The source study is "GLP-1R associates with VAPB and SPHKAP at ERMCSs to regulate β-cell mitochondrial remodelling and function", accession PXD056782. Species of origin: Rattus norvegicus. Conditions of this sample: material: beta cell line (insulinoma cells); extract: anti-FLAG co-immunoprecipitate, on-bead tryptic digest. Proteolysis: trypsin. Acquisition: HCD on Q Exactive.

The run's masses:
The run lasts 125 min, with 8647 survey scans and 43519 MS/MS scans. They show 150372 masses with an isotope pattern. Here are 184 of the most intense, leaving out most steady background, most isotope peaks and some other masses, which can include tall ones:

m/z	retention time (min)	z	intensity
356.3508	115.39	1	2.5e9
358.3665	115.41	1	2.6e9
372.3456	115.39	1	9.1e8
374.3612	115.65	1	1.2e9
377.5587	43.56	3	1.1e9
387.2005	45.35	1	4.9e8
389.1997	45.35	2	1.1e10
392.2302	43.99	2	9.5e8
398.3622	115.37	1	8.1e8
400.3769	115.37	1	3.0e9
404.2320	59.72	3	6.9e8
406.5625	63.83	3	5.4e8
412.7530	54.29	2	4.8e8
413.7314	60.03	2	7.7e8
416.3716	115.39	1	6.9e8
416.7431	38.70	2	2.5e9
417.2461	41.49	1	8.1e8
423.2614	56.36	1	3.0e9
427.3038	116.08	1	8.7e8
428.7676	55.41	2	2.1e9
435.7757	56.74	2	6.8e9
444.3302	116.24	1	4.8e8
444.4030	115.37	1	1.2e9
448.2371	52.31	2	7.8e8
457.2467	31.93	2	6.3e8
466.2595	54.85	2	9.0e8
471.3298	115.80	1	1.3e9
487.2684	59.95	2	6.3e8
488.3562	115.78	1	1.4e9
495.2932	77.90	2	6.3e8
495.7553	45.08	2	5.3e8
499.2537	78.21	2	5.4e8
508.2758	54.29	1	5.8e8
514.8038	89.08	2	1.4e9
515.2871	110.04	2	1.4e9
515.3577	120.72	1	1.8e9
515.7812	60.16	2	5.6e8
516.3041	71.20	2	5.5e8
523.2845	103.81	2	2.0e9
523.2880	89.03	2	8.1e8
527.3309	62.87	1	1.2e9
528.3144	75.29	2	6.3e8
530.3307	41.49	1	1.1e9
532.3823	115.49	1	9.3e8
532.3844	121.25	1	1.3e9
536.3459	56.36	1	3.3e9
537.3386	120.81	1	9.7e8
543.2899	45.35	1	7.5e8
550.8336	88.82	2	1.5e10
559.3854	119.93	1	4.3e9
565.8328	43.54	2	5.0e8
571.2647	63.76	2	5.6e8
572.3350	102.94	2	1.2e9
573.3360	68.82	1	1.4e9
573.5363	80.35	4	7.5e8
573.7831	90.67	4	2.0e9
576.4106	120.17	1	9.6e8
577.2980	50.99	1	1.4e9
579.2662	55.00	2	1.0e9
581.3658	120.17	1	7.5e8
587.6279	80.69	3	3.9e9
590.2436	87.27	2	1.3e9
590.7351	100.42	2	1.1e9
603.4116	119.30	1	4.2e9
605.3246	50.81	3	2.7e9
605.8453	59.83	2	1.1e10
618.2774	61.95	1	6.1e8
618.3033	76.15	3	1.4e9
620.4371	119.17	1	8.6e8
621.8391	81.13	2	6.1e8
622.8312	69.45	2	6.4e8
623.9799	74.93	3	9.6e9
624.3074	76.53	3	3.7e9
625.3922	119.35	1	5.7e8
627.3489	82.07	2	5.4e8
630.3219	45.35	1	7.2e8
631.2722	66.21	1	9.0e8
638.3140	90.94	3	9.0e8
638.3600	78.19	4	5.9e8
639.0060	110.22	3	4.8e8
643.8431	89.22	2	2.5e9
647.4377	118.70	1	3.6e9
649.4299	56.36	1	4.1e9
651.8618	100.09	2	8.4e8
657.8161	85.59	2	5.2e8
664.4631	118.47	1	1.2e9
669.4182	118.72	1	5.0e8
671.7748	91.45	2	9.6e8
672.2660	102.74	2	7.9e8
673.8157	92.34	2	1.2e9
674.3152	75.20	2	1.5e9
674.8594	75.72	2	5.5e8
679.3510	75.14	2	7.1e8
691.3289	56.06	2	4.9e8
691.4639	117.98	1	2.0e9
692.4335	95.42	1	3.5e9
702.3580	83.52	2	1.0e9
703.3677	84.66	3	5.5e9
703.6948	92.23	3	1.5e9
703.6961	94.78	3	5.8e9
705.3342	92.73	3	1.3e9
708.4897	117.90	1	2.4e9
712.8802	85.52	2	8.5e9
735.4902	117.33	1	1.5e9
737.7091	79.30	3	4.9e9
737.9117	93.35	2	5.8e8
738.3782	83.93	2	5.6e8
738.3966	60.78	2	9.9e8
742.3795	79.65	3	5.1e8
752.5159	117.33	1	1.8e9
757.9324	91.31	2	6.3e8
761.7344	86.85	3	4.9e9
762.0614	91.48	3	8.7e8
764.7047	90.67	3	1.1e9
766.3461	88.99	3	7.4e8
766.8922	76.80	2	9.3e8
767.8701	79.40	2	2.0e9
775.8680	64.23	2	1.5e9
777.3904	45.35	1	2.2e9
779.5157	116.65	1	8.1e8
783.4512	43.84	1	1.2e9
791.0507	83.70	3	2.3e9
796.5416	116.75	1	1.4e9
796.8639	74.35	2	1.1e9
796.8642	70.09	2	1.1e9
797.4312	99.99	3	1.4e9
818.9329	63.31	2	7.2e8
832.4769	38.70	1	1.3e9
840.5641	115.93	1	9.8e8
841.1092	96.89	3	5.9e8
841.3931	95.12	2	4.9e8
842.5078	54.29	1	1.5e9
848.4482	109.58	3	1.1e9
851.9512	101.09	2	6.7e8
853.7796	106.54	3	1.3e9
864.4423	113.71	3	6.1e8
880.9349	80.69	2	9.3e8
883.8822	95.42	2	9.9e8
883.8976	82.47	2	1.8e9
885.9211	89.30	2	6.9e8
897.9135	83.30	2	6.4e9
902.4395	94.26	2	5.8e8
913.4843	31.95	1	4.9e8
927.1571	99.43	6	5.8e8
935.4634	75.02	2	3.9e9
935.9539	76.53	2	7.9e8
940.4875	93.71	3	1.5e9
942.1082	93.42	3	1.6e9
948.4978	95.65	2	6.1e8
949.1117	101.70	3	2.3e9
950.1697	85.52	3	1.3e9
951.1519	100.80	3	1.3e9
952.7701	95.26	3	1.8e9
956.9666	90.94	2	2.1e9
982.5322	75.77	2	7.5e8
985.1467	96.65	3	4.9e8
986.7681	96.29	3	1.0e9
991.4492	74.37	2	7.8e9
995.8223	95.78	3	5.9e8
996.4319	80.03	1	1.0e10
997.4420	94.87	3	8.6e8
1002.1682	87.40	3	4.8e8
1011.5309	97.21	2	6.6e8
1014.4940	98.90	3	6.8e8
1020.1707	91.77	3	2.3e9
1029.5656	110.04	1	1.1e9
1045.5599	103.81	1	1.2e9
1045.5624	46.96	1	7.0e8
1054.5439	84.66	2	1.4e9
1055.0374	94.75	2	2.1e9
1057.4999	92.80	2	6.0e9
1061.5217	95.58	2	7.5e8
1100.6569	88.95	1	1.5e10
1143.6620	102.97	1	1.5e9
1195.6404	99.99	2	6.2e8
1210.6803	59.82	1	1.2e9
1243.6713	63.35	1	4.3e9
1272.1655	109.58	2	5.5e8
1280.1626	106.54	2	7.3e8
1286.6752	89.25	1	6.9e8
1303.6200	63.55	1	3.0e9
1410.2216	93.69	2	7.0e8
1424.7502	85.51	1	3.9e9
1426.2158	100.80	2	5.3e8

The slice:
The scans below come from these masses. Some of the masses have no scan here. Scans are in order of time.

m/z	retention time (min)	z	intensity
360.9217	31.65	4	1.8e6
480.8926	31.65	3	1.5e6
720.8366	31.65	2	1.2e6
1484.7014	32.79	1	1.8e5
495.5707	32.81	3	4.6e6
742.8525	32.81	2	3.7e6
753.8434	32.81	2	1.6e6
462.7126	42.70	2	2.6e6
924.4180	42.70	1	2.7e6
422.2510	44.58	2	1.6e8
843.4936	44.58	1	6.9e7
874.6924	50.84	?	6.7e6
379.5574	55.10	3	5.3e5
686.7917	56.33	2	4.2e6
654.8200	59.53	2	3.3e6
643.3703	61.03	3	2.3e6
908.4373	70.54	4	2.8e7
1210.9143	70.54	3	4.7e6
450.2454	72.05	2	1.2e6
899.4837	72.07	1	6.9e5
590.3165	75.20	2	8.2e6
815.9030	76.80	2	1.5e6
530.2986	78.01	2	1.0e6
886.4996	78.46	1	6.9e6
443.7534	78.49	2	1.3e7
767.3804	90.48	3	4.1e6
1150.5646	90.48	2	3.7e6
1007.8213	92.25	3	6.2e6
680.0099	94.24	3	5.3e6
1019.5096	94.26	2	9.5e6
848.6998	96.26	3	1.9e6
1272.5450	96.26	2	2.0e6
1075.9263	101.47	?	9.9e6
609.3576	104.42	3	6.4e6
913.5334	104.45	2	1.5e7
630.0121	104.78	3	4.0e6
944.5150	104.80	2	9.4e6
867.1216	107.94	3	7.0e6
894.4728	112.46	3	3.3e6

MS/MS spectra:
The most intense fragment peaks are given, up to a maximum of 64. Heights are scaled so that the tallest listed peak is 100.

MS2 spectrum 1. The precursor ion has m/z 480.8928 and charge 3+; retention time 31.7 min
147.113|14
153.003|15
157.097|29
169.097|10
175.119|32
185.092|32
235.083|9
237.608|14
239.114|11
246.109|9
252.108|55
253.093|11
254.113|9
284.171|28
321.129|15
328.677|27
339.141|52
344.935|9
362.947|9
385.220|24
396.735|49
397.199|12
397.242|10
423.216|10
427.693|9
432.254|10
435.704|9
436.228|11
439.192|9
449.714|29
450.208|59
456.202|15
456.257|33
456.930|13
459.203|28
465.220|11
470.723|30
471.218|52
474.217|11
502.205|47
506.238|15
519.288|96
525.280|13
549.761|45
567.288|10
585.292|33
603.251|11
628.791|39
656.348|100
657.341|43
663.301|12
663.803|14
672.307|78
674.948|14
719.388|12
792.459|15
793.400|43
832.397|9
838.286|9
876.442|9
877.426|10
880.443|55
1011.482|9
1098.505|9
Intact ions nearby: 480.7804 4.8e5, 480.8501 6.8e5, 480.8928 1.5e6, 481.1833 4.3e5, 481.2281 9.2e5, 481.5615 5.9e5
Marked peaks: y1 = 175.12; y4 = 432.25; y5 = 519.29; y6 = 656.35; y6^2 = 328.68; y7 = 793.40; y7^2 = 397.20; y8 = 880.44; y9 = 1011.48; y9^2 = 506.24; y10 = 1098.51; y10^2 = 549.76; y12^2 = 628.79; y13^2 = 672.31; b2 = 185.09; y13-H2O^2 = 663.30; y13-NH3^2 = 663.80; b3-H2O = 254.11; a2 = 157.10; internal SSA = 246.11
Possible peptides:
  PSSASMSHHSSGLR (0.99)

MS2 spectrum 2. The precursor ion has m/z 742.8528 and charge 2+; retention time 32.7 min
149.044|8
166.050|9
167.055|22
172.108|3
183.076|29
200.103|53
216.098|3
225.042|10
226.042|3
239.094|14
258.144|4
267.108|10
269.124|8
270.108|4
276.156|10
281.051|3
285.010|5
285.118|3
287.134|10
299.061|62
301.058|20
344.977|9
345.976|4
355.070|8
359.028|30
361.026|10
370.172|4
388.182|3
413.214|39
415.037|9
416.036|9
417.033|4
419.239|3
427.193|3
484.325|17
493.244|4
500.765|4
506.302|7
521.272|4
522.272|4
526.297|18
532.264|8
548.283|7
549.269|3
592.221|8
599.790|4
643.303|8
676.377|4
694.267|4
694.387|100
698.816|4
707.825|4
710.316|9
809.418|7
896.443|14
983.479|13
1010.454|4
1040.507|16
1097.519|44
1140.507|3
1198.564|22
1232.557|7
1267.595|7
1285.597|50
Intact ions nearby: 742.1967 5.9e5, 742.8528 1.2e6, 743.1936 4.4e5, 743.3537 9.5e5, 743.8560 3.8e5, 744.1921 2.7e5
Marked peaks: y2 = 276.16; y3 = 413.21; y4 = 526.30; y6 = 694.39; y7 = 809.42; y8 = 896.44; y9 = 983.48; y10 = 1040.51; y11 = 1097.52; y11^2 = 549.27; y12 = 1198.56; y12^2 = 599.79; y13 = 1285.60; y13^2 = 643.30; b2 = 200.10; b3 = 287.13; b4 = 388.18; y2-H2O = 258.14; y6-H2O = 676.38; y13-H2O = 1267.60; y14-NH3^2 = 698.82; b2-NH3 = 183.08; b3-H2O = 269.12; b3-NH3 = 270.11; b4-H2O = 370.17; b5-H2O = 427.19; a2 = 172.11; internal QS = 216.10; internal HE = 267.11; internal PALH = 419.24; internal PALHE = 548.28
Possible peptides:
  AQSTGGSSDPALHEK (0.99)

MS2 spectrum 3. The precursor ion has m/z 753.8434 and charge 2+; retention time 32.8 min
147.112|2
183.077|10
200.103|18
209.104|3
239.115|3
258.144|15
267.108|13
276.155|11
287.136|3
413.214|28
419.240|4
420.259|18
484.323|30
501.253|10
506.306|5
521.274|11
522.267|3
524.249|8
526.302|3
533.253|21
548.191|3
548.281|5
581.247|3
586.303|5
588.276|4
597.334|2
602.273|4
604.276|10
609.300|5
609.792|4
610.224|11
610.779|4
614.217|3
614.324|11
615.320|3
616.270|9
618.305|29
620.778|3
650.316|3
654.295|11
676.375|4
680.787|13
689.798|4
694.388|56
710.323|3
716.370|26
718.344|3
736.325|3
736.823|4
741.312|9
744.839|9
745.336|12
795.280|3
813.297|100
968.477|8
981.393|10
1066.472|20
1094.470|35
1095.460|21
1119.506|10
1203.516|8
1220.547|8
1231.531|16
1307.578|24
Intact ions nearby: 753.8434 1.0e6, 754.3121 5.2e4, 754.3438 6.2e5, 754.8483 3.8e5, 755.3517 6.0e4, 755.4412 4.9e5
Relative to scan 2, this peptide measures about 21.98 Da heavier. The peaks in common include scan 2's b2, b3, y2, y3, y4 and y6. Moved by the same mass, divided by the ion's charge: scan 2's y11 to 1119.51, y12 to 1220.55, y12^2 to 610.78, y13 to 1307.58, y13^2 to 654.30.
Marked peaks: y1 = 147.11; y2 = 276.16; y3 = 413.21; y4 = 526.30; y5 = 597.33; y6 = 694.39; y11 = 1119.51; y12 = 1220.55; y12^2 = 610.78; y13 = 1307.58; y13^2 = 654.30; b2 = 200.10; b3 = 287.14; b9 = 813.30; b11 = 981.39; b12 = 1094.47; b13 = 1231.53; b13^2 = 616.27; b14^2 = 680.79; y2-H2O = 258.14; y6-H2O = 676.38; y12-NH3 = 1203.52; y12-NH3^2 = 602.27; b2-NH3 = 183.08; b9-H2O = 795.28; a12 = 1066.47; p-H2O^2 = 744.84; p-NH3^2 = 745.34; internal HE-CO = 239.12; internal HE = 267.11; internal PALH = 419.24; internal PALHE = 548.28
Possible peptides:
  AQSTGGSSDPALHEK and a sodium ion in place of a proton (+21.982 Da), position not fixed by the fragments (0.90)

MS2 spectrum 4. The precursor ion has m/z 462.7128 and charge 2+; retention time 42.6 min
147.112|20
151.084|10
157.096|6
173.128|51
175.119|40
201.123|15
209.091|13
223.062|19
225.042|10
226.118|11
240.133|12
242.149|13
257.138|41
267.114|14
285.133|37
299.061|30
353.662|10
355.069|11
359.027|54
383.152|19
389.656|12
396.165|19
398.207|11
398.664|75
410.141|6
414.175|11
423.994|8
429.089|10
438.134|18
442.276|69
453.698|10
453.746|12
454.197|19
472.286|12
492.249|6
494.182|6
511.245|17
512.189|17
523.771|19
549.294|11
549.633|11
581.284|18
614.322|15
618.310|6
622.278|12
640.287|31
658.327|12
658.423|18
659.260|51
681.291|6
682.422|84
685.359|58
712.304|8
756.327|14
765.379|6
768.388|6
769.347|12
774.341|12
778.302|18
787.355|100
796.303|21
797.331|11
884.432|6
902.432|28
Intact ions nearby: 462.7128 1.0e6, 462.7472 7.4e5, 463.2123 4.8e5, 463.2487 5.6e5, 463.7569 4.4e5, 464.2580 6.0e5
Marked peaks: y1 = 147.11; y5 = 511.25; y6 = 640.29; y7 = 787.36; b2 = 285.13; b3 = 414.18; b7 = 778.30; b7^2 = 389.66; y6-H2O = 622.28; y7-H2O = 769.35; b3-H2O = 396.17; a2 = 257.14; p-NH3^2 = 454.20
Possible peptides:
  HFELGGDK plus a sodium ion in place of a proton (+21.982 Da), site not determined (0.90)

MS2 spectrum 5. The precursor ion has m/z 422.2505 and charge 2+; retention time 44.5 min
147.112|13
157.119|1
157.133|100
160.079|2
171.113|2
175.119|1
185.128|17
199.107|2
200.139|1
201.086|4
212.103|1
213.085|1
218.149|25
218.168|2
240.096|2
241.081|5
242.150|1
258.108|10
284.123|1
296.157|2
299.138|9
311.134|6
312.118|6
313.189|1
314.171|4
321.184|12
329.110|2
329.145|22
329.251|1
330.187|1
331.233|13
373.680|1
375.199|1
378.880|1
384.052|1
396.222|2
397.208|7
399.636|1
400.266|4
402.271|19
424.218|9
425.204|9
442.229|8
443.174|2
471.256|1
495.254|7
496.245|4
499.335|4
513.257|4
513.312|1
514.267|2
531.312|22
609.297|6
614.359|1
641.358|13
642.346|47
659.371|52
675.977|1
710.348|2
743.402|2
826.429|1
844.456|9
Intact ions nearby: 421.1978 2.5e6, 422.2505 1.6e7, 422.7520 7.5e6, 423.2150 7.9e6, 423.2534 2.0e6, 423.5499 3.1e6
Marked peaks: y1 = 147.11; y2 = 218.15; y3 = 331.23; y4 = 402.27; y5 = 531.31; y6 = 659.37; y6^2 = 330.19; b2 = 185.13; b3 = 313.19; b4 = 442.23; y2-H2O = 200.14; y6-H2O = 641.36; y6-NH3 = 642.35; y6-H2O^2 = 321.18; b3-NH3 = 296.16; b4-H2O = 424.22; b4-NH3 = 425.20; b5-H2O = 495.25; a2 = 157.13; internal EA = 201.09; internal QE-H2O = 240.10; internal IQ = 242.15; internal QE = 258.11; internal QEA-H2O = 311.13; internal EAL = 314.17; internal QEA = 329.15
Possible peptides:
  AIQEALAK (0.99)

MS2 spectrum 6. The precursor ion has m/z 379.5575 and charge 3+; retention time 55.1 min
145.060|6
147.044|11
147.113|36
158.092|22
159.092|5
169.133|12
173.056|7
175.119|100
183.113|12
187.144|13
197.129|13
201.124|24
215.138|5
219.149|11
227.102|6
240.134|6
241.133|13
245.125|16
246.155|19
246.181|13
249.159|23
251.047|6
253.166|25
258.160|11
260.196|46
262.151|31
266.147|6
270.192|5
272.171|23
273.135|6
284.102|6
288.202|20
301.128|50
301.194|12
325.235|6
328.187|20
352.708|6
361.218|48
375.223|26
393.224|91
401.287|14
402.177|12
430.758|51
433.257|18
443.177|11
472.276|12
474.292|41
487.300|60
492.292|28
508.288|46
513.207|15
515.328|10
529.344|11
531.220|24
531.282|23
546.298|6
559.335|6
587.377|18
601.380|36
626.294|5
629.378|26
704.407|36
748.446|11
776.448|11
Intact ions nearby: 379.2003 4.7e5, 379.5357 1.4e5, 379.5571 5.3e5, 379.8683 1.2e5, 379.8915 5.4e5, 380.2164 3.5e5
Marked peaks: y1 = 175.12; y2 = 262.15; y3 = 361.22; y4 = 508.29; y6 = 704.41; y6^2 = 352.71; y7^2 = 430.76; y8^2 = 487.30; b3 = 433.26; b5 = 629.38; b6 = 776.45; y1-NH3 = 158.09; y2-NH3 = 245.13; a2 = 249.16; a5 = 601.38; a6 = 748.45
Possible peptides:
  YIRPVFVSR (0.99)
Probable co-eluting peptide: YHTEIVFAR, charge 3, m/z 379.20; its peaks: y2 = 246.16; b2 = 301.13; y3 = 393.22; b3 = 402.18; y4 = 492.29; b4 = 531.22

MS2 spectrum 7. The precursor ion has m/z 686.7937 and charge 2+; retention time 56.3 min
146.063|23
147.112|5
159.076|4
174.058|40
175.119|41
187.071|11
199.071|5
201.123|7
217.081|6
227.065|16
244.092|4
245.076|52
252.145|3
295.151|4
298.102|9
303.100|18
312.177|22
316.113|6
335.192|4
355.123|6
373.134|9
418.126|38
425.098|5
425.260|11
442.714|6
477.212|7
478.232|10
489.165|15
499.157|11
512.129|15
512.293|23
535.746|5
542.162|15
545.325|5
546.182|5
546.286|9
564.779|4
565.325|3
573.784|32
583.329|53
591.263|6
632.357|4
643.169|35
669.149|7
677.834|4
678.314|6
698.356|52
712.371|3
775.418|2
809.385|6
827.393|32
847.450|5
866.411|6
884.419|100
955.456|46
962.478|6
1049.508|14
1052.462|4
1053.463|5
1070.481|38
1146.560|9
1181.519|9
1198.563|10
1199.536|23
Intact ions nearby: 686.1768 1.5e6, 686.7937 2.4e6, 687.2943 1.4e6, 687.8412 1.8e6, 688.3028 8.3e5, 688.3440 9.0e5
Marked peaks: y1 = 175.12; y2 = 312.18; y3 = 425.26; y4 = 512.29; y5 = 583.33; y6 = 698.36; y7 = 827.39; y8 = 884.42; y8^2 = 442.71; y9 = 955.46; y9^2 = 478.23; y10 = 1070.48; y10^2 = 535.75; y11 = 1199.54; b1 = 174.06; b2 = 303.10; b3 = 418.13; b4 = 489.17; b5 = 546.18; y2-NH3 = 295.15; y5-H2O = 565.33; y7-H2O = 809.39; y8-H2O = 866.41; y10-NH3 = 1053.46; y11-H2O = 1181.52; y11-H2O^2 = 591.26; a1 = 146.06; internal AS = 159.08; internal DA = 187.07; internal SI = 201.12; internal ED-CO = 217.08; internal ED-H2O = 227.07; internal DAG = 244.09; internal ED = 245.08; internal EDA-H2O = 298.10; internal EDA = 316.11; internal EDAG = 373.13
Possible peptides:
  (+42.01)-MEDAGEDASIHR (0.99)

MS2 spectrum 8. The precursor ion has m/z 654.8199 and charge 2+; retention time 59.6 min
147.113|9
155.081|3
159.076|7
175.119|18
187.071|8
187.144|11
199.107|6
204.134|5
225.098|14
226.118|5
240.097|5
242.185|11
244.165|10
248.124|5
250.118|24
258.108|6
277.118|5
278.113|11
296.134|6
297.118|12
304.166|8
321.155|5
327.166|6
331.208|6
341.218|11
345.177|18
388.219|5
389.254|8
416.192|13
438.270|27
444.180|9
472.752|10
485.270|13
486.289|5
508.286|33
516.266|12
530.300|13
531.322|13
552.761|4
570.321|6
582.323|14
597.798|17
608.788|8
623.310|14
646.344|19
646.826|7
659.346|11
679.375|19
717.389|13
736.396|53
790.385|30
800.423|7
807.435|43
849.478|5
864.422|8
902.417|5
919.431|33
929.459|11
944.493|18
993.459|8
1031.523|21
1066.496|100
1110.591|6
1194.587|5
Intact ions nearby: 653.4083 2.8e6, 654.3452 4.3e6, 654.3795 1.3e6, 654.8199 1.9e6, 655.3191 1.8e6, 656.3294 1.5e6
Marked peaks: y1 = 175.12; y4 = 508.29; y5 = 623.31; y6 = 736.40; y7 = 807.44; y8 = 944.49; y8^2 = 472.75; y9 = 1031.52; y9^2 = 516.27; y10 = 1194.59; y10^2 = 597.80; b2 = 278.11; y2-NH3 = 321.16; a2 = 250.12; internal SHA = 296.13
Possible peptides:
  NYSHALDGLYR (0.99)

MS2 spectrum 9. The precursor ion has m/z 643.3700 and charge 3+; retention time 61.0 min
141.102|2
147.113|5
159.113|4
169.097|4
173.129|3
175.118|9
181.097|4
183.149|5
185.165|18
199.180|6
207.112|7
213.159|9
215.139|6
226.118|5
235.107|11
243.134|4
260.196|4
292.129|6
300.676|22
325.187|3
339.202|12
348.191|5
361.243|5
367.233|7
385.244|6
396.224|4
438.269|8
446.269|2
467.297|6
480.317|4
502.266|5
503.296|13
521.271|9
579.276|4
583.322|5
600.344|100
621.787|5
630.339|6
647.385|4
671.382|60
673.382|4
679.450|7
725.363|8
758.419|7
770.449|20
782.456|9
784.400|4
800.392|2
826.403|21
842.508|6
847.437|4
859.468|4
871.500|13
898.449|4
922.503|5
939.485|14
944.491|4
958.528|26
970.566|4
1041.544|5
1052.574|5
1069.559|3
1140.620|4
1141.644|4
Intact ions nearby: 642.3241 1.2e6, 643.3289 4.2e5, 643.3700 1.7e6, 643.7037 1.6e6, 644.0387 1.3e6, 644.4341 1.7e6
Marked peaks: y1 = 175.12; y4 = 446.27; y5 = 503.30; y6 = 600.34; y6^2 = 300.68; y7 = 671.38; y8 = 770.45; y9 = 871.50; y10 = 958.53; b2 = 213.16; b6 = 679.45; b7 = 842.51; b8 = 970.57; y6-NH3 = 583.32; y11-NH3 = 1069.56; a2 = 185.17; internal AP-CO = 141.10; internal AP = 169.10; internal APG = 226.12; internal QY = 292.13; internal VAPG = 325.19; internal PLQ = 339.20; internal KPLQ = 467.30; internal PLQY = 502.27
Possible peptides:
  VIKPLQYQSTVAPGTVAR (0.99)

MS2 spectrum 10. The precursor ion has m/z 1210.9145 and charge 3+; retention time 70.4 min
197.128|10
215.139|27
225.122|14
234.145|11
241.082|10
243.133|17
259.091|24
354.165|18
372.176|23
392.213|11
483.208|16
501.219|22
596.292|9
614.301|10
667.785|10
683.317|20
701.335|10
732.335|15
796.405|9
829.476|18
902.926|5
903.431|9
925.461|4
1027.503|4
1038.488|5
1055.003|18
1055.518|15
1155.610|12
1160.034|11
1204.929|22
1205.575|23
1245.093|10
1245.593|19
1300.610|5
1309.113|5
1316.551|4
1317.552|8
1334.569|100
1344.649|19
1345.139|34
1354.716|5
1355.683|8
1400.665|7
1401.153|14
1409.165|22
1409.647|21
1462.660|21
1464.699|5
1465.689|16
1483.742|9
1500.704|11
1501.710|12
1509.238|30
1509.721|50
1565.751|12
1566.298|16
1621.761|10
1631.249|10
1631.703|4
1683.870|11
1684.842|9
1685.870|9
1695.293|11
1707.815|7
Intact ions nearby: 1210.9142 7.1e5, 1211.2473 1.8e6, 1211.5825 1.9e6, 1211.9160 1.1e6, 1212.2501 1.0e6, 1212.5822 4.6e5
Marked peaks: y2 = 234.15; y4 = 392.21; y12 = 1334.57; y12^2 = 667.79; y13 = 1462.66; y17^2 = 902.93; y19^2 = 1038.49; y22^2 = 1160.03; y24^2 = 1245.09; y25^2 = 1309.11; y26^2 = 1344.65; y27^2 = 1409.17; y28^2 = 1465.69; y29^2 = 1509.24; y30^2 = 1565.75; b2 = 243.13; b3 = 372.18; b4 = 501.22; b5 = 614.30; b6 = 701.34; y12-H2O = 1316.55; y12-NH3 = 1317.55; y25-NH3^2 = 1300.61; y27-NH3^2 = 1400.67; y29-NH3^2 = 1500.70; y31-NH3^2 = 1621.76; b2-H2O = 225.12; b3-H2O = 354.17; b4-H2O = 483.21; b5-H2O = 596.29; b6-H2O = 683.32; b7-H2O = 796.41; b8-H2O = 925.46; a2 = 215.14; p-H2O^3 = 1204.93; internal EE-H2O = 241.08; internal EE = 259.09; y17^2 isotope = 903.43; y24^2 isotope = 1245.59; y26^2 isotope = 1345.14
Possible peptides:
  ELEELSLEAQGIGADRDAATVKPTENNEEESASK (0.90)

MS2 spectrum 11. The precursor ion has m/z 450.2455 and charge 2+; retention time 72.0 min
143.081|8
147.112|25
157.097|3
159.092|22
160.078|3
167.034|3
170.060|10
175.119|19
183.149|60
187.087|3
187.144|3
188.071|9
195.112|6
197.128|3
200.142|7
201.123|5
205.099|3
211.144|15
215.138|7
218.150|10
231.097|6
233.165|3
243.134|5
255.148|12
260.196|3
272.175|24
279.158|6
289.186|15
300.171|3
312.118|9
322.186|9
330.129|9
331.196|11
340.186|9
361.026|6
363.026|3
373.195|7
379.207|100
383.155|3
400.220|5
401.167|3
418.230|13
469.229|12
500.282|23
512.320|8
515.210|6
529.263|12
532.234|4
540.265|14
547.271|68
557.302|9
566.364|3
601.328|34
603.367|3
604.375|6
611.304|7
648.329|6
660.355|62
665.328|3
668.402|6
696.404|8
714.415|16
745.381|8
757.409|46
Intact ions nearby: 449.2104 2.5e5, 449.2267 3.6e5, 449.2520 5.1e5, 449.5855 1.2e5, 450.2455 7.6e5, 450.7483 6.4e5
Marked peaks: y1 = 147.11; y2 = 218.15; y3 = 289.19; y4 = 418.23; y5 = 547.27; y6 = 660.36; y7 = 757.41; y7^2 = 379.21; b1 = 143.08; b5 = 611.30; y2-NH3 = 201.12; y4-H2O = 400.22; y5-H2O = 529.26; internal PI-CO = 183.15; internal PI = 211.14; internal IE-CO = 215.14; internal IE = 243.13; internal EEA-H2O = 312.12; internal EEA = 330.13; internal PIE = 340.19; internal EEAA = 401.17; internal PIEE = 469.23; internal PIEEA = 540.27
Possible peptides:
  (+43.01)-VPIEEAAK (0.90)

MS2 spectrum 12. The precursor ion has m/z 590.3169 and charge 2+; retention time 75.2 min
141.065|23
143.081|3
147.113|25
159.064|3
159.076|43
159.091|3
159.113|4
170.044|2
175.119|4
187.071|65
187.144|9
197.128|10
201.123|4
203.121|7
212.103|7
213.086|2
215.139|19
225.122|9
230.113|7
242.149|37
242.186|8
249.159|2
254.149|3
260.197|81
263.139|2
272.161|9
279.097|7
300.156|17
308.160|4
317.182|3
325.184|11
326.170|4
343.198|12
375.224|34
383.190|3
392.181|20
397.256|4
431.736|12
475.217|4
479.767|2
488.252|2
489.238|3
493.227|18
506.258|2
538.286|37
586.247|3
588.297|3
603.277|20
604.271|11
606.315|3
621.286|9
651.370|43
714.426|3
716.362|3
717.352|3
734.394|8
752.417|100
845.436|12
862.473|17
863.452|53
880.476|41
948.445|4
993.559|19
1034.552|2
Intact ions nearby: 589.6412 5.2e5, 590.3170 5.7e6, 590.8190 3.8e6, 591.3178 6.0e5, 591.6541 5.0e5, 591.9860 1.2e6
Marked peaks: y1 = 147.11; y2 = 260.20; y3 = 375.22; y4 = 538.29; y5 = 651.37; y6 = 752.42; y7 = 880.48; y8 = 993.56; b2 = 187.07; b3 = 300.16; y2-H2O = 242.19; y5-H2O^2 = 317.18; y7-H2O = 862.47; y7-NH3 = 863.45; y7-H2O^2 = 431.74; a2 = 159.08; a3 = 272.16; internal TL-CO = 187.14; internal TL-H2O = 197.13; internal QT-H2O = 212.10; internal TL = 215.14; internal QT = 230.11; internal IQ = 242.15; internal YD = 279.10; internal IQT-H2O = 325.18; internal IQT = 343.20; internal LYD = 392.18; internal TLYD = 493.23; internal QTLY = 506.26
Possible peptides:
  GEIQTLYDLK (0.99)

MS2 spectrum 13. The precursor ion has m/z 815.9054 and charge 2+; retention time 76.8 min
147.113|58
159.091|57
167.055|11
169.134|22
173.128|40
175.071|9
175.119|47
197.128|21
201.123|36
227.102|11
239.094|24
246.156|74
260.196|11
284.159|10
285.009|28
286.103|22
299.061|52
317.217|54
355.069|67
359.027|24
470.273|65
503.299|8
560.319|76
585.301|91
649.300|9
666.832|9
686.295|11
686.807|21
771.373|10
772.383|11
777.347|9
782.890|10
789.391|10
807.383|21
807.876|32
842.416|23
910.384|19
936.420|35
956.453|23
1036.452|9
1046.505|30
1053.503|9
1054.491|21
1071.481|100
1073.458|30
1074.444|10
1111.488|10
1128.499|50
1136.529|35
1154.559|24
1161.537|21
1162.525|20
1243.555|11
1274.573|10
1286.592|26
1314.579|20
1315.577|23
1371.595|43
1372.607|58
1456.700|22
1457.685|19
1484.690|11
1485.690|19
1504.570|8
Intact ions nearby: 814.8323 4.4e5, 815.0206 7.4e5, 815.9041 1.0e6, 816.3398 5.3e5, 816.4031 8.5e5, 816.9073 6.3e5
Marked peaks: y1 = 147.11; y2 = 260.20; y3 = 317.22; y4 = 503.30; y5 = 560.32; y7 = 789.39; y9 = 1046.51; y10 = 1161.54; b4 = 470.27; b5 = 585.30; b6 = 771.37; b7 = 842.42; b8 = 956.45; b9 = 1071.48; b10 = 1128.50; b11 = 1314.58; b12 = 1371.60; b12^2 = 686.30; b13 = 1484.69; y13-H2O = 1456.70; y13-NH3 = 1457.69; b10-NH3 = 1111.49; a11 = 1286.59; p-NH3^2 = 807.38; imm W = 159.09; b11 isotope = 1315.58; b12 isotope = 1372.61; b13 isotope = 1485.69
Possible peptides:
  RVVDDWANDGWGLK (0.99)

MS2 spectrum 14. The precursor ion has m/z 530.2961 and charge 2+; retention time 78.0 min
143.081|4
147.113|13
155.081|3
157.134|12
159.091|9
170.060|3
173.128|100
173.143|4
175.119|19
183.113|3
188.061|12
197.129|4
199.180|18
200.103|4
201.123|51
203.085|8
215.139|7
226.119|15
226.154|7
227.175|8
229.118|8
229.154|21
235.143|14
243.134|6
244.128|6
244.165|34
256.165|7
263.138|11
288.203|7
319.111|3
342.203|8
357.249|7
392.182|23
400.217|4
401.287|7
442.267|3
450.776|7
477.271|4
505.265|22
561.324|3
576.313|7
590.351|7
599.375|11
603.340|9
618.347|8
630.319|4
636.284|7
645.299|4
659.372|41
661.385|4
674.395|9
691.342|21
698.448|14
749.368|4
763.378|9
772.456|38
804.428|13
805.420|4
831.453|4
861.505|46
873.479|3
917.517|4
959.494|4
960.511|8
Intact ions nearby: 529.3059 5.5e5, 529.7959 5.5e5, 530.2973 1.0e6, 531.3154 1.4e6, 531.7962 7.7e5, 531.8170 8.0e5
Marked peaks: y1 = 147.11; y5 = 576.31; y6 = 691.34; y7 = 804.43; y8 = 917.52; b2 = 143.08; b3 = 256.17; y2-NH3 = 229.15
Possible peptides:
  AALLDINCVK (0.90)

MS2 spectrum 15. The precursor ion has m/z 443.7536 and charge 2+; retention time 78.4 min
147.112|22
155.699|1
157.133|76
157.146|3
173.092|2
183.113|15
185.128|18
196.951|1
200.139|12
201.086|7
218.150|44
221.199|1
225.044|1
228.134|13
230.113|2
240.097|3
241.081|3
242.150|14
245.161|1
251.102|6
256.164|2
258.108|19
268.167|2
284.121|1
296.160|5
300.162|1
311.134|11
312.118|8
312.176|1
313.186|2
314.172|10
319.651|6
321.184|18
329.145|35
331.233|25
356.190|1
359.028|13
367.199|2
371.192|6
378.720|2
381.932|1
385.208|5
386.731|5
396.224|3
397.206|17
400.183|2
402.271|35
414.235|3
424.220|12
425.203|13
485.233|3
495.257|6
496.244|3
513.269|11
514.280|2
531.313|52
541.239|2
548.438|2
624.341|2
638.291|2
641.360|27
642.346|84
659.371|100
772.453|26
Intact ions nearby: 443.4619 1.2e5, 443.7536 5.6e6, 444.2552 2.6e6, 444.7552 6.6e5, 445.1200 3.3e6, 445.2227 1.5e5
Relative to scan 5, the neutral mass is about 43.01 Da heavier. Shared peaks include scan 5's y1, y2, y3, y4, y5 and y6. Moved by the same mass: scan 5's b2 to 228.13, b3 to 356.19, b4 to 485.23.
Marked peaks: y1 = 147.11; y2 = 218.15; y3 = 331.23; y4 = 402.27; y5 = 531.31; y6 = 659.37; y7 = 772.45; y7^2 = 386.73; b2 = 228.13; b3 = 356.19; b4 = 485.23; y6-H2O = 641.36; y6-NH3 = 642.35; y6-H2O^2 = 321.18; a2 = 200.14; internal AL-CO = 157.13; internal EA-CO = 173.09; internal AL = 185.13; internal EA = 201.09; internal QE-CO = 230.11; internal QE-H2O = 240.10; internal IQ = 242.15; internal ALA = 256.16; internal QE = 258.11; internal EAL-H2O = 296.16; internal QEA-H2O = 311.13; internal EAL = 314.17; internal QEA = 329.15; internal IQE = 371.19; internal EALA = 385.21
Possible peptides:
  (+43.01)-AIQEALAK (0.85)

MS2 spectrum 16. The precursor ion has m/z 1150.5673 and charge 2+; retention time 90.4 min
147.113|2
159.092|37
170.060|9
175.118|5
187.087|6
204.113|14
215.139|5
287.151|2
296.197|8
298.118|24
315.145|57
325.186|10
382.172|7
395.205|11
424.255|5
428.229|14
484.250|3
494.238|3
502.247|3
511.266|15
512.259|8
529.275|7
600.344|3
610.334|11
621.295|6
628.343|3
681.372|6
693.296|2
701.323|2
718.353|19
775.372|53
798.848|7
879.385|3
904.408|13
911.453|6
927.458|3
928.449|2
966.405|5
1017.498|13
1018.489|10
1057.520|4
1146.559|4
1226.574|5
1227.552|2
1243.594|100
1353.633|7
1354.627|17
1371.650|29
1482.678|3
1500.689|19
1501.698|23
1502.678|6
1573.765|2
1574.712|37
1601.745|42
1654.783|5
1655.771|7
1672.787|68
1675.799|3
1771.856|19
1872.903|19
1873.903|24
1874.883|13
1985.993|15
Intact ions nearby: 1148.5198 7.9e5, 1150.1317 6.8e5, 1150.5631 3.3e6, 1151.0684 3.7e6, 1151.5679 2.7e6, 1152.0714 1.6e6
Marked peaks: y1 = 175.12; y3 = 395.21; y5 = 621.30; y6 = 718.35; y7 = 775.37; y8 = 904.41; y9 = 1017.50; y10 = 1146.56; y11 = 1243.59; y12 = 1371.65; y13 = 1500.69; y14 = 1601.75; y15 = 1672.79; y16 = 1771.86; y17 = 1872.90; y18 = 1985.99; b2 = 315.15; b3 = 428.23; b4 = 529.28; b5 = 628.34; b9 = 1057.52; y6-NH3 = 701.32; y11-NH3 = 1226.57; y12-H2O = 1353.63; y12-NH3 = 1354.63; y13-H2O = 1482.68; y15-H2O = 1654.78; y15-NH3 = 1655.77; y17-NH3^2 = 928.45; b2-NH3 = 298.12; b4-H2O = 511.27; b4-NH3 = 512.26; b5-H2O = 610.33; b6-H2O = 681.37; b8-H2O = 911.45; a2 = 287.15; internal LT = 215.14; imm W = 159.09; y13 isotope = 1501.70; y17 isotope = 1873.90
Possible peptides:
  WQLTVATEQPELEGPPEGYR (0.99)

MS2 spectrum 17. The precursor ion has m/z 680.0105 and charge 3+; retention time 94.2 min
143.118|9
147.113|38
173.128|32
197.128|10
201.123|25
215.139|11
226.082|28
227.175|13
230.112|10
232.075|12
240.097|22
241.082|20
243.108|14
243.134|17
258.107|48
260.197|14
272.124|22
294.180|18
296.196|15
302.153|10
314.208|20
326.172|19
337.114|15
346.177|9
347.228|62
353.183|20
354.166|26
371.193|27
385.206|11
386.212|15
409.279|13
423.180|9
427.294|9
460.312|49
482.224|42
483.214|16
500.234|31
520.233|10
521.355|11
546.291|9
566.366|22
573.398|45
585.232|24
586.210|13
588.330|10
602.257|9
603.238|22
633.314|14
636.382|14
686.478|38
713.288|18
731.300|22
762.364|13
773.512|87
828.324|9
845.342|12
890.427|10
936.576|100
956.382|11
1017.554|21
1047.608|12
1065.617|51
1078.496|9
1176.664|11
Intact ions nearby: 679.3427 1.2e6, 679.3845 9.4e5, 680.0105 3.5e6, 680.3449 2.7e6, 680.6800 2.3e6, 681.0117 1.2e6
Marked peaks: y1 = 147.11; y2 = 260.20; y3 = 347.23; y4 = 460.31; y5 = 573.40; y6 = 686.48; y7 = 773.51; y8 = 936.58; y9 = 1065.62; b2 = 258.11; b3 = 371.19; b4 = 500.23; b5 = 603.24; b6 = 731.30; b7 = 845.34; y9-H2O = 1047.61; y10-H2O^2 = 588.33; b2-H2O = 240.10; b2-NH3 = 241.08; b3-H2O = 353.18; b3-NH3 = 354.17; b4-H2O = 482.22; b5-H2O = 585.23; b6-H2O = 713.29; b7-NH3 = 828.32; b8-NH3 = 956.38; a2 = 230.11; internal SL-CO = 173.13; internal SL = 201.12; internal EI-CO = 215.14; internal LL = 227.18; internal CQ = 232.08; internal QN = 243.11; internal EI = 243.13; internal SLL-H2O = 296.20; internal SLL = 314.21
Possible peptides:
  QEIECQNQEYSLLLSIK (0.99)

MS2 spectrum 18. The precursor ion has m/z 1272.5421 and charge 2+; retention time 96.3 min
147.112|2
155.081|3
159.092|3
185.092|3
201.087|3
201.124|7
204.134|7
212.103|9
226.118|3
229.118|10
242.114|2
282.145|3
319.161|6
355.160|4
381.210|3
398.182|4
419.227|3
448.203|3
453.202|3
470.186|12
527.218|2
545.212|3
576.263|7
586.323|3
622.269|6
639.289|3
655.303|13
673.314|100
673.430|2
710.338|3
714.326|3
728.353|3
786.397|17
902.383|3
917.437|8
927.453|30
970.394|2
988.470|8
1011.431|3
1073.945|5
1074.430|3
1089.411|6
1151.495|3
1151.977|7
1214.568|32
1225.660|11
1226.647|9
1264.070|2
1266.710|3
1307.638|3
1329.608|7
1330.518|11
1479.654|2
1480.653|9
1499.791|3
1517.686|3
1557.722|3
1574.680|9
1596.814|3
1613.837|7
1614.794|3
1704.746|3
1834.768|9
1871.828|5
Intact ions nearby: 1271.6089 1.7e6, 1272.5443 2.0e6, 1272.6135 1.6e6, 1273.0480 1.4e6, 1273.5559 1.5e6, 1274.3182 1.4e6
Marked peaks: y1 = 147.11; y2 = 204.13; y3 = 319.16; y4 = 448.20; y6 = 576.26; y7 = 673.31; y8 = 786.40; y9 = 917.44; y10 = 988.47; y12 = 1214.57; y13 = 1329.61; y16 = 1574.68; y18 = 1834.77; y22^2 = 1151.98; b2 = 155.08; b3 = 242.11; b5 = 453.20; b6 = 639.29; b9 = 970.39; b13 = 1330.52; y7-H2O = 655.30; b6-NH3 = 622.27; internal PS = 185.09; internal EA = 201.09; internal PN = 212.10; internal PGA = 226.12; internal PSP = 282.15; internal PGAE = 355.16; internal PNW = 398.18; internal PGAED = 470.19; imm W = 159.09
Possible peptides:
  GPSPNWAMEGGMDPEAMLPGAEDGK (0.99)

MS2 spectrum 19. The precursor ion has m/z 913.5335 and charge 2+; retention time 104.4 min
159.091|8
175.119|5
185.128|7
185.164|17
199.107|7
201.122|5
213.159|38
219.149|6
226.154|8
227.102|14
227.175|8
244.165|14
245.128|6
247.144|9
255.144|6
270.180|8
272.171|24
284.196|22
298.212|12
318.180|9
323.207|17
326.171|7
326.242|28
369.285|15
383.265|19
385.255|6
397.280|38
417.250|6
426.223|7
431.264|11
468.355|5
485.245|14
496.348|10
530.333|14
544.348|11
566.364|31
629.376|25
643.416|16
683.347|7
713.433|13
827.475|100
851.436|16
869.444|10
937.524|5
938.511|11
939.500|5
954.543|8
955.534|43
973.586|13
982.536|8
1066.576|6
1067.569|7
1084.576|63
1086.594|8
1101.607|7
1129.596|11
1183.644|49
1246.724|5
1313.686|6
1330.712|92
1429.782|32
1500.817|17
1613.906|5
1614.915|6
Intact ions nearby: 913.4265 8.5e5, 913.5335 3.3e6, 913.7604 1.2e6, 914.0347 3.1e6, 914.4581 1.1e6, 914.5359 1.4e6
Marked peaks: y1 = 175.12; y2 = 272.17; y3 = 385.26; y5 = 629.38; y7 = 827.48; y8 = 955.53; y9 = 1084.58; y10 = 1183.64; y11 = 1330.71; y12 = 1429.78; y13 = 1500.82; y14 = 1613.91; b2 = 213.16; b3 = 326.24; b4 = 397.28; b5 = 496.35; b6 = 643.42; y2-NH3 = 255.14; y8-H2O = 937.52; y8-NH3 = 938.51; y11-NH3 = 1313.69; a2 = 185.16; a4 = 369.29; a5 = 468.36; internal LA = 185.13; internal PT = 199.11; internal VF-CO = 219.15; internal LL = 227.18; internal PF = 245.13; internal VF = 247.14; internal LAV = 284.20; internal LLA = 298.21; internal AVF = 318.18; internal AVFV = 417.25; internal LAVF = 431.26; y14 isotope = 1614.92
Possible peptides:
  VLLAVFVEQPTPFLPR (0.99)

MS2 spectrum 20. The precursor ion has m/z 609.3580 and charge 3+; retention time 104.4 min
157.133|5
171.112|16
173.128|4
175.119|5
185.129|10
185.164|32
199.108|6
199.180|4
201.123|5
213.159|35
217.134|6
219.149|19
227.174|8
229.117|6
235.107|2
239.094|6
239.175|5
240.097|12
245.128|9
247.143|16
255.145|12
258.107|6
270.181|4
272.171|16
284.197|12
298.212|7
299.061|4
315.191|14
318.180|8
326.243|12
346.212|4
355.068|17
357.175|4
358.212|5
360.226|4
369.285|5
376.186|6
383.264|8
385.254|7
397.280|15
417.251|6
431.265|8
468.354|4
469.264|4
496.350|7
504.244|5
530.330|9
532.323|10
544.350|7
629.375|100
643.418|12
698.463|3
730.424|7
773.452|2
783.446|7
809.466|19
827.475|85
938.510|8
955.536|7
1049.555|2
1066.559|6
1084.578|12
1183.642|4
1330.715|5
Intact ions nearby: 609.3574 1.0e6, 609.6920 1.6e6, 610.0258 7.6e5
Same neutral mass as scan 19, in a different charge state and at about the same time. Recurring here: that scan's y2, y3, y5, y7, y8, y9, y10 and y11.
Marked peaks: y1 = 175.12; y2 = 272.17; y3 = 385.25; y4 = 532.32; y5 = 629.38; y5^2 = 315.19; y6 = 730.42; y7 = 827.48; y8 = 955.54; y9 = 1084.58; y10 = 1183.64; y11 = 1330.72; b2 = 213.16; b3 = 326.24; b4 = 397.28; b5 = 496.35; b6 = 643.42; y2-NH3 = 255.15; y7-H2O = 809.47; y8-NH3 = 938.51; y8-H2O^2 = 469.26; y9-H2O = 1066.56; a2 = 185.16; a4 = 369.29; a5 = 468.35; internal LA-CO = 157.13; internal AV = 171.11; internal LA = 185.13; internal PT = 199.11; internal LL-CO = 199.18; internal VE-CO = 201.12; internal PF-CO = 217.13; internal VF-CO = 219.15; internal LL = 227.17; internal VE = 229.12; internal EQ-H2O = 240.10; internal PF = 245.13; internal VF = 247.14; internal EQ = 258.11; internal LAV = 284.20; internal LLA = 298.21; internal AVF = 318.18; internal VFV = 346.21; internal VEQ = 357.18; internal PFL = 358.21; internal FVE = 376.19; internal AVFV = 417.25; internal LAVF = 431.27; internal FVEQ = 504.24
Possible peptides:
  VLLAVFVEQPTPFLPR (0.99)

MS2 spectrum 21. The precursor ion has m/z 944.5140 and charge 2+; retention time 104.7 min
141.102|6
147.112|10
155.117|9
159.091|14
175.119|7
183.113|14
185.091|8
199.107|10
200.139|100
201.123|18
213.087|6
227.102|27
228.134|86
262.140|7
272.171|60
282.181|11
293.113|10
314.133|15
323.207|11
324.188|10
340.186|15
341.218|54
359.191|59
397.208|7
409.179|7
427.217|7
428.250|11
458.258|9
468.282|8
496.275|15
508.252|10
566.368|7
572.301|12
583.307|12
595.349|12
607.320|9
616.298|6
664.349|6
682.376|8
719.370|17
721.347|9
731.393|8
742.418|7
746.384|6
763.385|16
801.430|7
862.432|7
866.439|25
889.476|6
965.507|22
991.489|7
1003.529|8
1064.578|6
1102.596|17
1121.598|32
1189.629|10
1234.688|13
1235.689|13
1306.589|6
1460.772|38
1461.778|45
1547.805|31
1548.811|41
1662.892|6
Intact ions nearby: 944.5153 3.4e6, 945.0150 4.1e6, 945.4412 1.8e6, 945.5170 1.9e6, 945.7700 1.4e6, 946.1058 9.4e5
Marked peaks: y1 = 147.11; y2 = 262.14; y3 = 359.19; y4 = 458.26; y5 = 572.30; y6 = 719.37; y7 = 866.44; y8 = 965.51; y9 = 1064.58; y10 = 1121.60; y11 = 1234.69; y13 = 1460.77; y14 = 1547.81; b2 = 228.13; b3 = 341.22; b4 = 428.25; b3-H2O = 323.21; b3-NH3 = 324.19; a2 = 200.14; internal IS-H2O = 183.11; internal SP = 185.09; internal PE-CO = 199.11; internal IS = 201.12; internal PD = 213.09; internal PE = 227.10; internal SPE = 314.13; internal PEL = 340.19; internal PELG = 397.21; internal ISPE = 427.22; internal PELGV = 496.28; internal VFFN = 508.25; y11 isotope = 1235.69; y13 isotope = 1461.78; y14 isotope = 1548.81
Possible peptides:
  NLISPELGVVFFNVPDK (0.99)

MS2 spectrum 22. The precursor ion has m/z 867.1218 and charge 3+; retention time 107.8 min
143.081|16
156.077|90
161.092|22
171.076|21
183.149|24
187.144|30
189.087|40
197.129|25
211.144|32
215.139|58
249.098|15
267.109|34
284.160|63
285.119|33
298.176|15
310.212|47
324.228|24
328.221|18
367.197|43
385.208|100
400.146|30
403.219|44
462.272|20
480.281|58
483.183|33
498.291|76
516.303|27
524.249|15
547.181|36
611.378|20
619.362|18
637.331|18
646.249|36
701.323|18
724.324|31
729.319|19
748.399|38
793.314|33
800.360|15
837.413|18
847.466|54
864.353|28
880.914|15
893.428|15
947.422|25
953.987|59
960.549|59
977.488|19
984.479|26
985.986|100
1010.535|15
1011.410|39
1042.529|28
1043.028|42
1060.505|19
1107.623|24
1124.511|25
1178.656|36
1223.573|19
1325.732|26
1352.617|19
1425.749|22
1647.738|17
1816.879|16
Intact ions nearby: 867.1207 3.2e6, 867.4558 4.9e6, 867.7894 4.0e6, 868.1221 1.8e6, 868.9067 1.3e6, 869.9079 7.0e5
Marked peaks: y1 = 156.08; y2 = 285.12; y3 = 400.15; y4 = 547.18; y5 = 646.25; y6 = 793.31; y7 = 864.35; y9 = 1124.51; y10 = 1223.57; y11 = 1352.62; y14 = 1647.74; y15^2 = 880.91; y17^2 = 985.99; y18^2 = 1042.53; b2 = 189.09; b4 = 403.22; b5 = 516.30; y2-H2O = 267.11; y4-CH4SO = 483.18; y6-CH4SO = 729.32; y7-CH4SO = 800.36; y8-CH4SO = 947.42; y9-CH4SO = 1060.51; y17-CH4SO^2 = 953.99; y18-CH4SO^2 = 1010.54; b2-H2O = 171.08; b3-H2O = 284.16; b4-H2O = 385.21; b5-H2O = 498.29; b6-H2O = 611.38; a2 = 161.09; internal IP-CO = 183.15; internal TL-CO = 187.14; internal TL-H2O = 197.13; internal IP = 211.14; internal TL = 215.14; internal LTL-H2O = 310.21; internal LIP = 324.23; internal LTL = 328.22; y18^2 isotope = 1043.03
Possible peptides:
  STLTLIPLLGTHEVIFAFVM(+15.99)DEH (0.99)

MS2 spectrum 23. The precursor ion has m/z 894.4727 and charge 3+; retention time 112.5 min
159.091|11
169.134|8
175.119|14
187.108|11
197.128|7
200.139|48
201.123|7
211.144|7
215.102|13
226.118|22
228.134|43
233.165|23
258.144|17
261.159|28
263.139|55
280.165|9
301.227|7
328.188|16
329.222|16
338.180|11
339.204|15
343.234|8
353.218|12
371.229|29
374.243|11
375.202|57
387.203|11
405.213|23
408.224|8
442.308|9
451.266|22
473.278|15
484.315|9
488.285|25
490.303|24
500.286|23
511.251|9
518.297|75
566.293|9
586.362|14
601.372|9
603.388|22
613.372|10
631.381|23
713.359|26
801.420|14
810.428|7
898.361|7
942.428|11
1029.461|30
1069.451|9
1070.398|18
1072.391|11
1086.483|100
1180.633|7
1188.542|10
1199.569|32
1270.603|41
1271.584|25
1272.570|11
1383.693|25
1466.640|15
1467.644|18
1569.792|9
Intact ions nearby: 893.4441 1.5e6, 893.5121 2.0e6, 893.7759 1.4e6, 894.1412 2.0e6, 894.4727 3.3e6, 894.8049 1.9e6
Marked peaks: y1 = 175.12; y2 = 338.18; y3 = 451.27; y4 = 566.29; y5 = 713.36; y7 = 942.43; y8 = 1029.46; y9 = 1086.48; y10 = 1199.57; y11 = 1270.60; y12 = 1383.69; y14 = 1569.79; b2 = 228.13; b3 = 375.20; b4 = 488.29; b5 = 601.37; y9-NH3 = 1069.45; b11-H2O = 1180.63; a2 = 200.14; internal SV = 187.11; internal LS = 201.12; internal PQ = 226.12; internal IF-CO = 233.17; internal LGS = 258.14; internal IF = 261.16; internal PQL = 339.20; internal SVIA = 371.23; internal IFI = 374.24
Possible peptides:
  NIFILGDPQLSVIALGSNDFDIYR isolated at M+1 (0.99)

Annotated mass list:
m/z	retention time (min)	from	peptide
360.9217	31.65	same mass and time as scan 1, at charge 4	PSSASMSHHSSGLR
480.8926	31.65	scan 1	PSSASMSHHSSGLR
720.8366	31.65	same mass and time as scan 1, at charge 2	PSSASMSHHSSGLR
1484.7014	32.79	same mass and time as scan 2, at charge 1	AQSTGGSSDPALHEK
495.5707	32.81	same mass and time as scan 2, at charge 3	AQSTGGSSDPALHEK
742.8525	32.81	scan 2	AQSTGGSSDPALHEK
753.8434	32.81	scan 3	AQSTGGSSDPALHEK, carrying a sodium ion in place of a proton (+21.982 Da) at an undetermined site
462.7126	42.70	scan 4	HFELGGDK, carrying a sodium ion in place of a proton (+21.982 Da) at an undetermined site
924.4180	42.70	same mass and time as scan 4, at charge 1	HFELGGDK with a sodium ion in place of a proton (+21.982 Da); the site is not settled
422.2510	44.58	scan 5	AIQEALAK
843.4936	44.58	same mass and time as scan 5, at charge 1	AIQEALAK
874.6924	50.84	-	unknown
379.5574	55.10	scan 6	YIRPVFVSR
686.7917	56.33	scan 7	(+42.01)-MEDAGEDASIHR
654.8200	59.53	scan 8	NYSHALDGLYR
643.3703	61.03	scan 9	VIKPLQYQSTVAPGTVAR
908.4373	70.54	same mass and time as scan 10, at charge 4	ELEELSLEAQGIGADRDAATVKPTENNEEESASK
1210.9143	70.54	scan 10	ELEELSLEAQGIGADRDAATVKPTENNEEESASK
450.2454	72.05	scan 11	(+43.01)-VPIEEAAK
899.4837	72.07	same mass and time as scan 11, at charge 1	(+43.01)-VPIEEAAK
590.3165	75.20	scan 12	GEIQTLYDLK
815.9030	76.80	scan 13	RVVDDWANDGWGLK
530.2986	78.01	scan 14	AALLDINCVK
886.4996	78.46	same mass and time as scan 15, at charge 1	(+43.01)-AIQEALAK
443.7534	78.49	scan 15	(+43.01)-AIQEALAK
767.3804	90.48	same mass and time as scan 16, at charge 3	WQLTVATEQPELEGPPEGYR
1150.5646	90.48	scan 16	WQLTVATEQPELEGPPEGYR
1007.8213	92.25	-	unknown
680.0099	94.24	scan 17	QEIECQNQEYSLLLSIK
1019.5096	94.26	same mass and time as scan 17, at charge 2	QEIECQNQEYSLLLSIK
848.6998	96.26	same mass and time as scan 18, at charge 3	GPSPNWAMEGGMDPEAMLPGAEDGK
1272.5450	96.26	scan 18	GPSPNWAMEGGMDPEAMLPGAEDGK
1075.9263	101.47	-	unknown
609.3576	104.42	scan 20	VLLAVFVEQPTPFLPR
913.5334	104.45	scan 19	VLLAVFVEQPTPFLPR
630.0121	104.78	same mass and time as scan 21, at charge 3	NLISPELGVVFFNVPDK
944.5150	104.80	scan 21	NLISPELGVVFFNVPDK
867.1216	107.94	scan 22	STLTLIPLLGTHEVIFAFVM(+15.99)DEH
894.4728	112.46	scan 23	NIFILGDPQLSVIALGSNDFDIYR isolated at M+1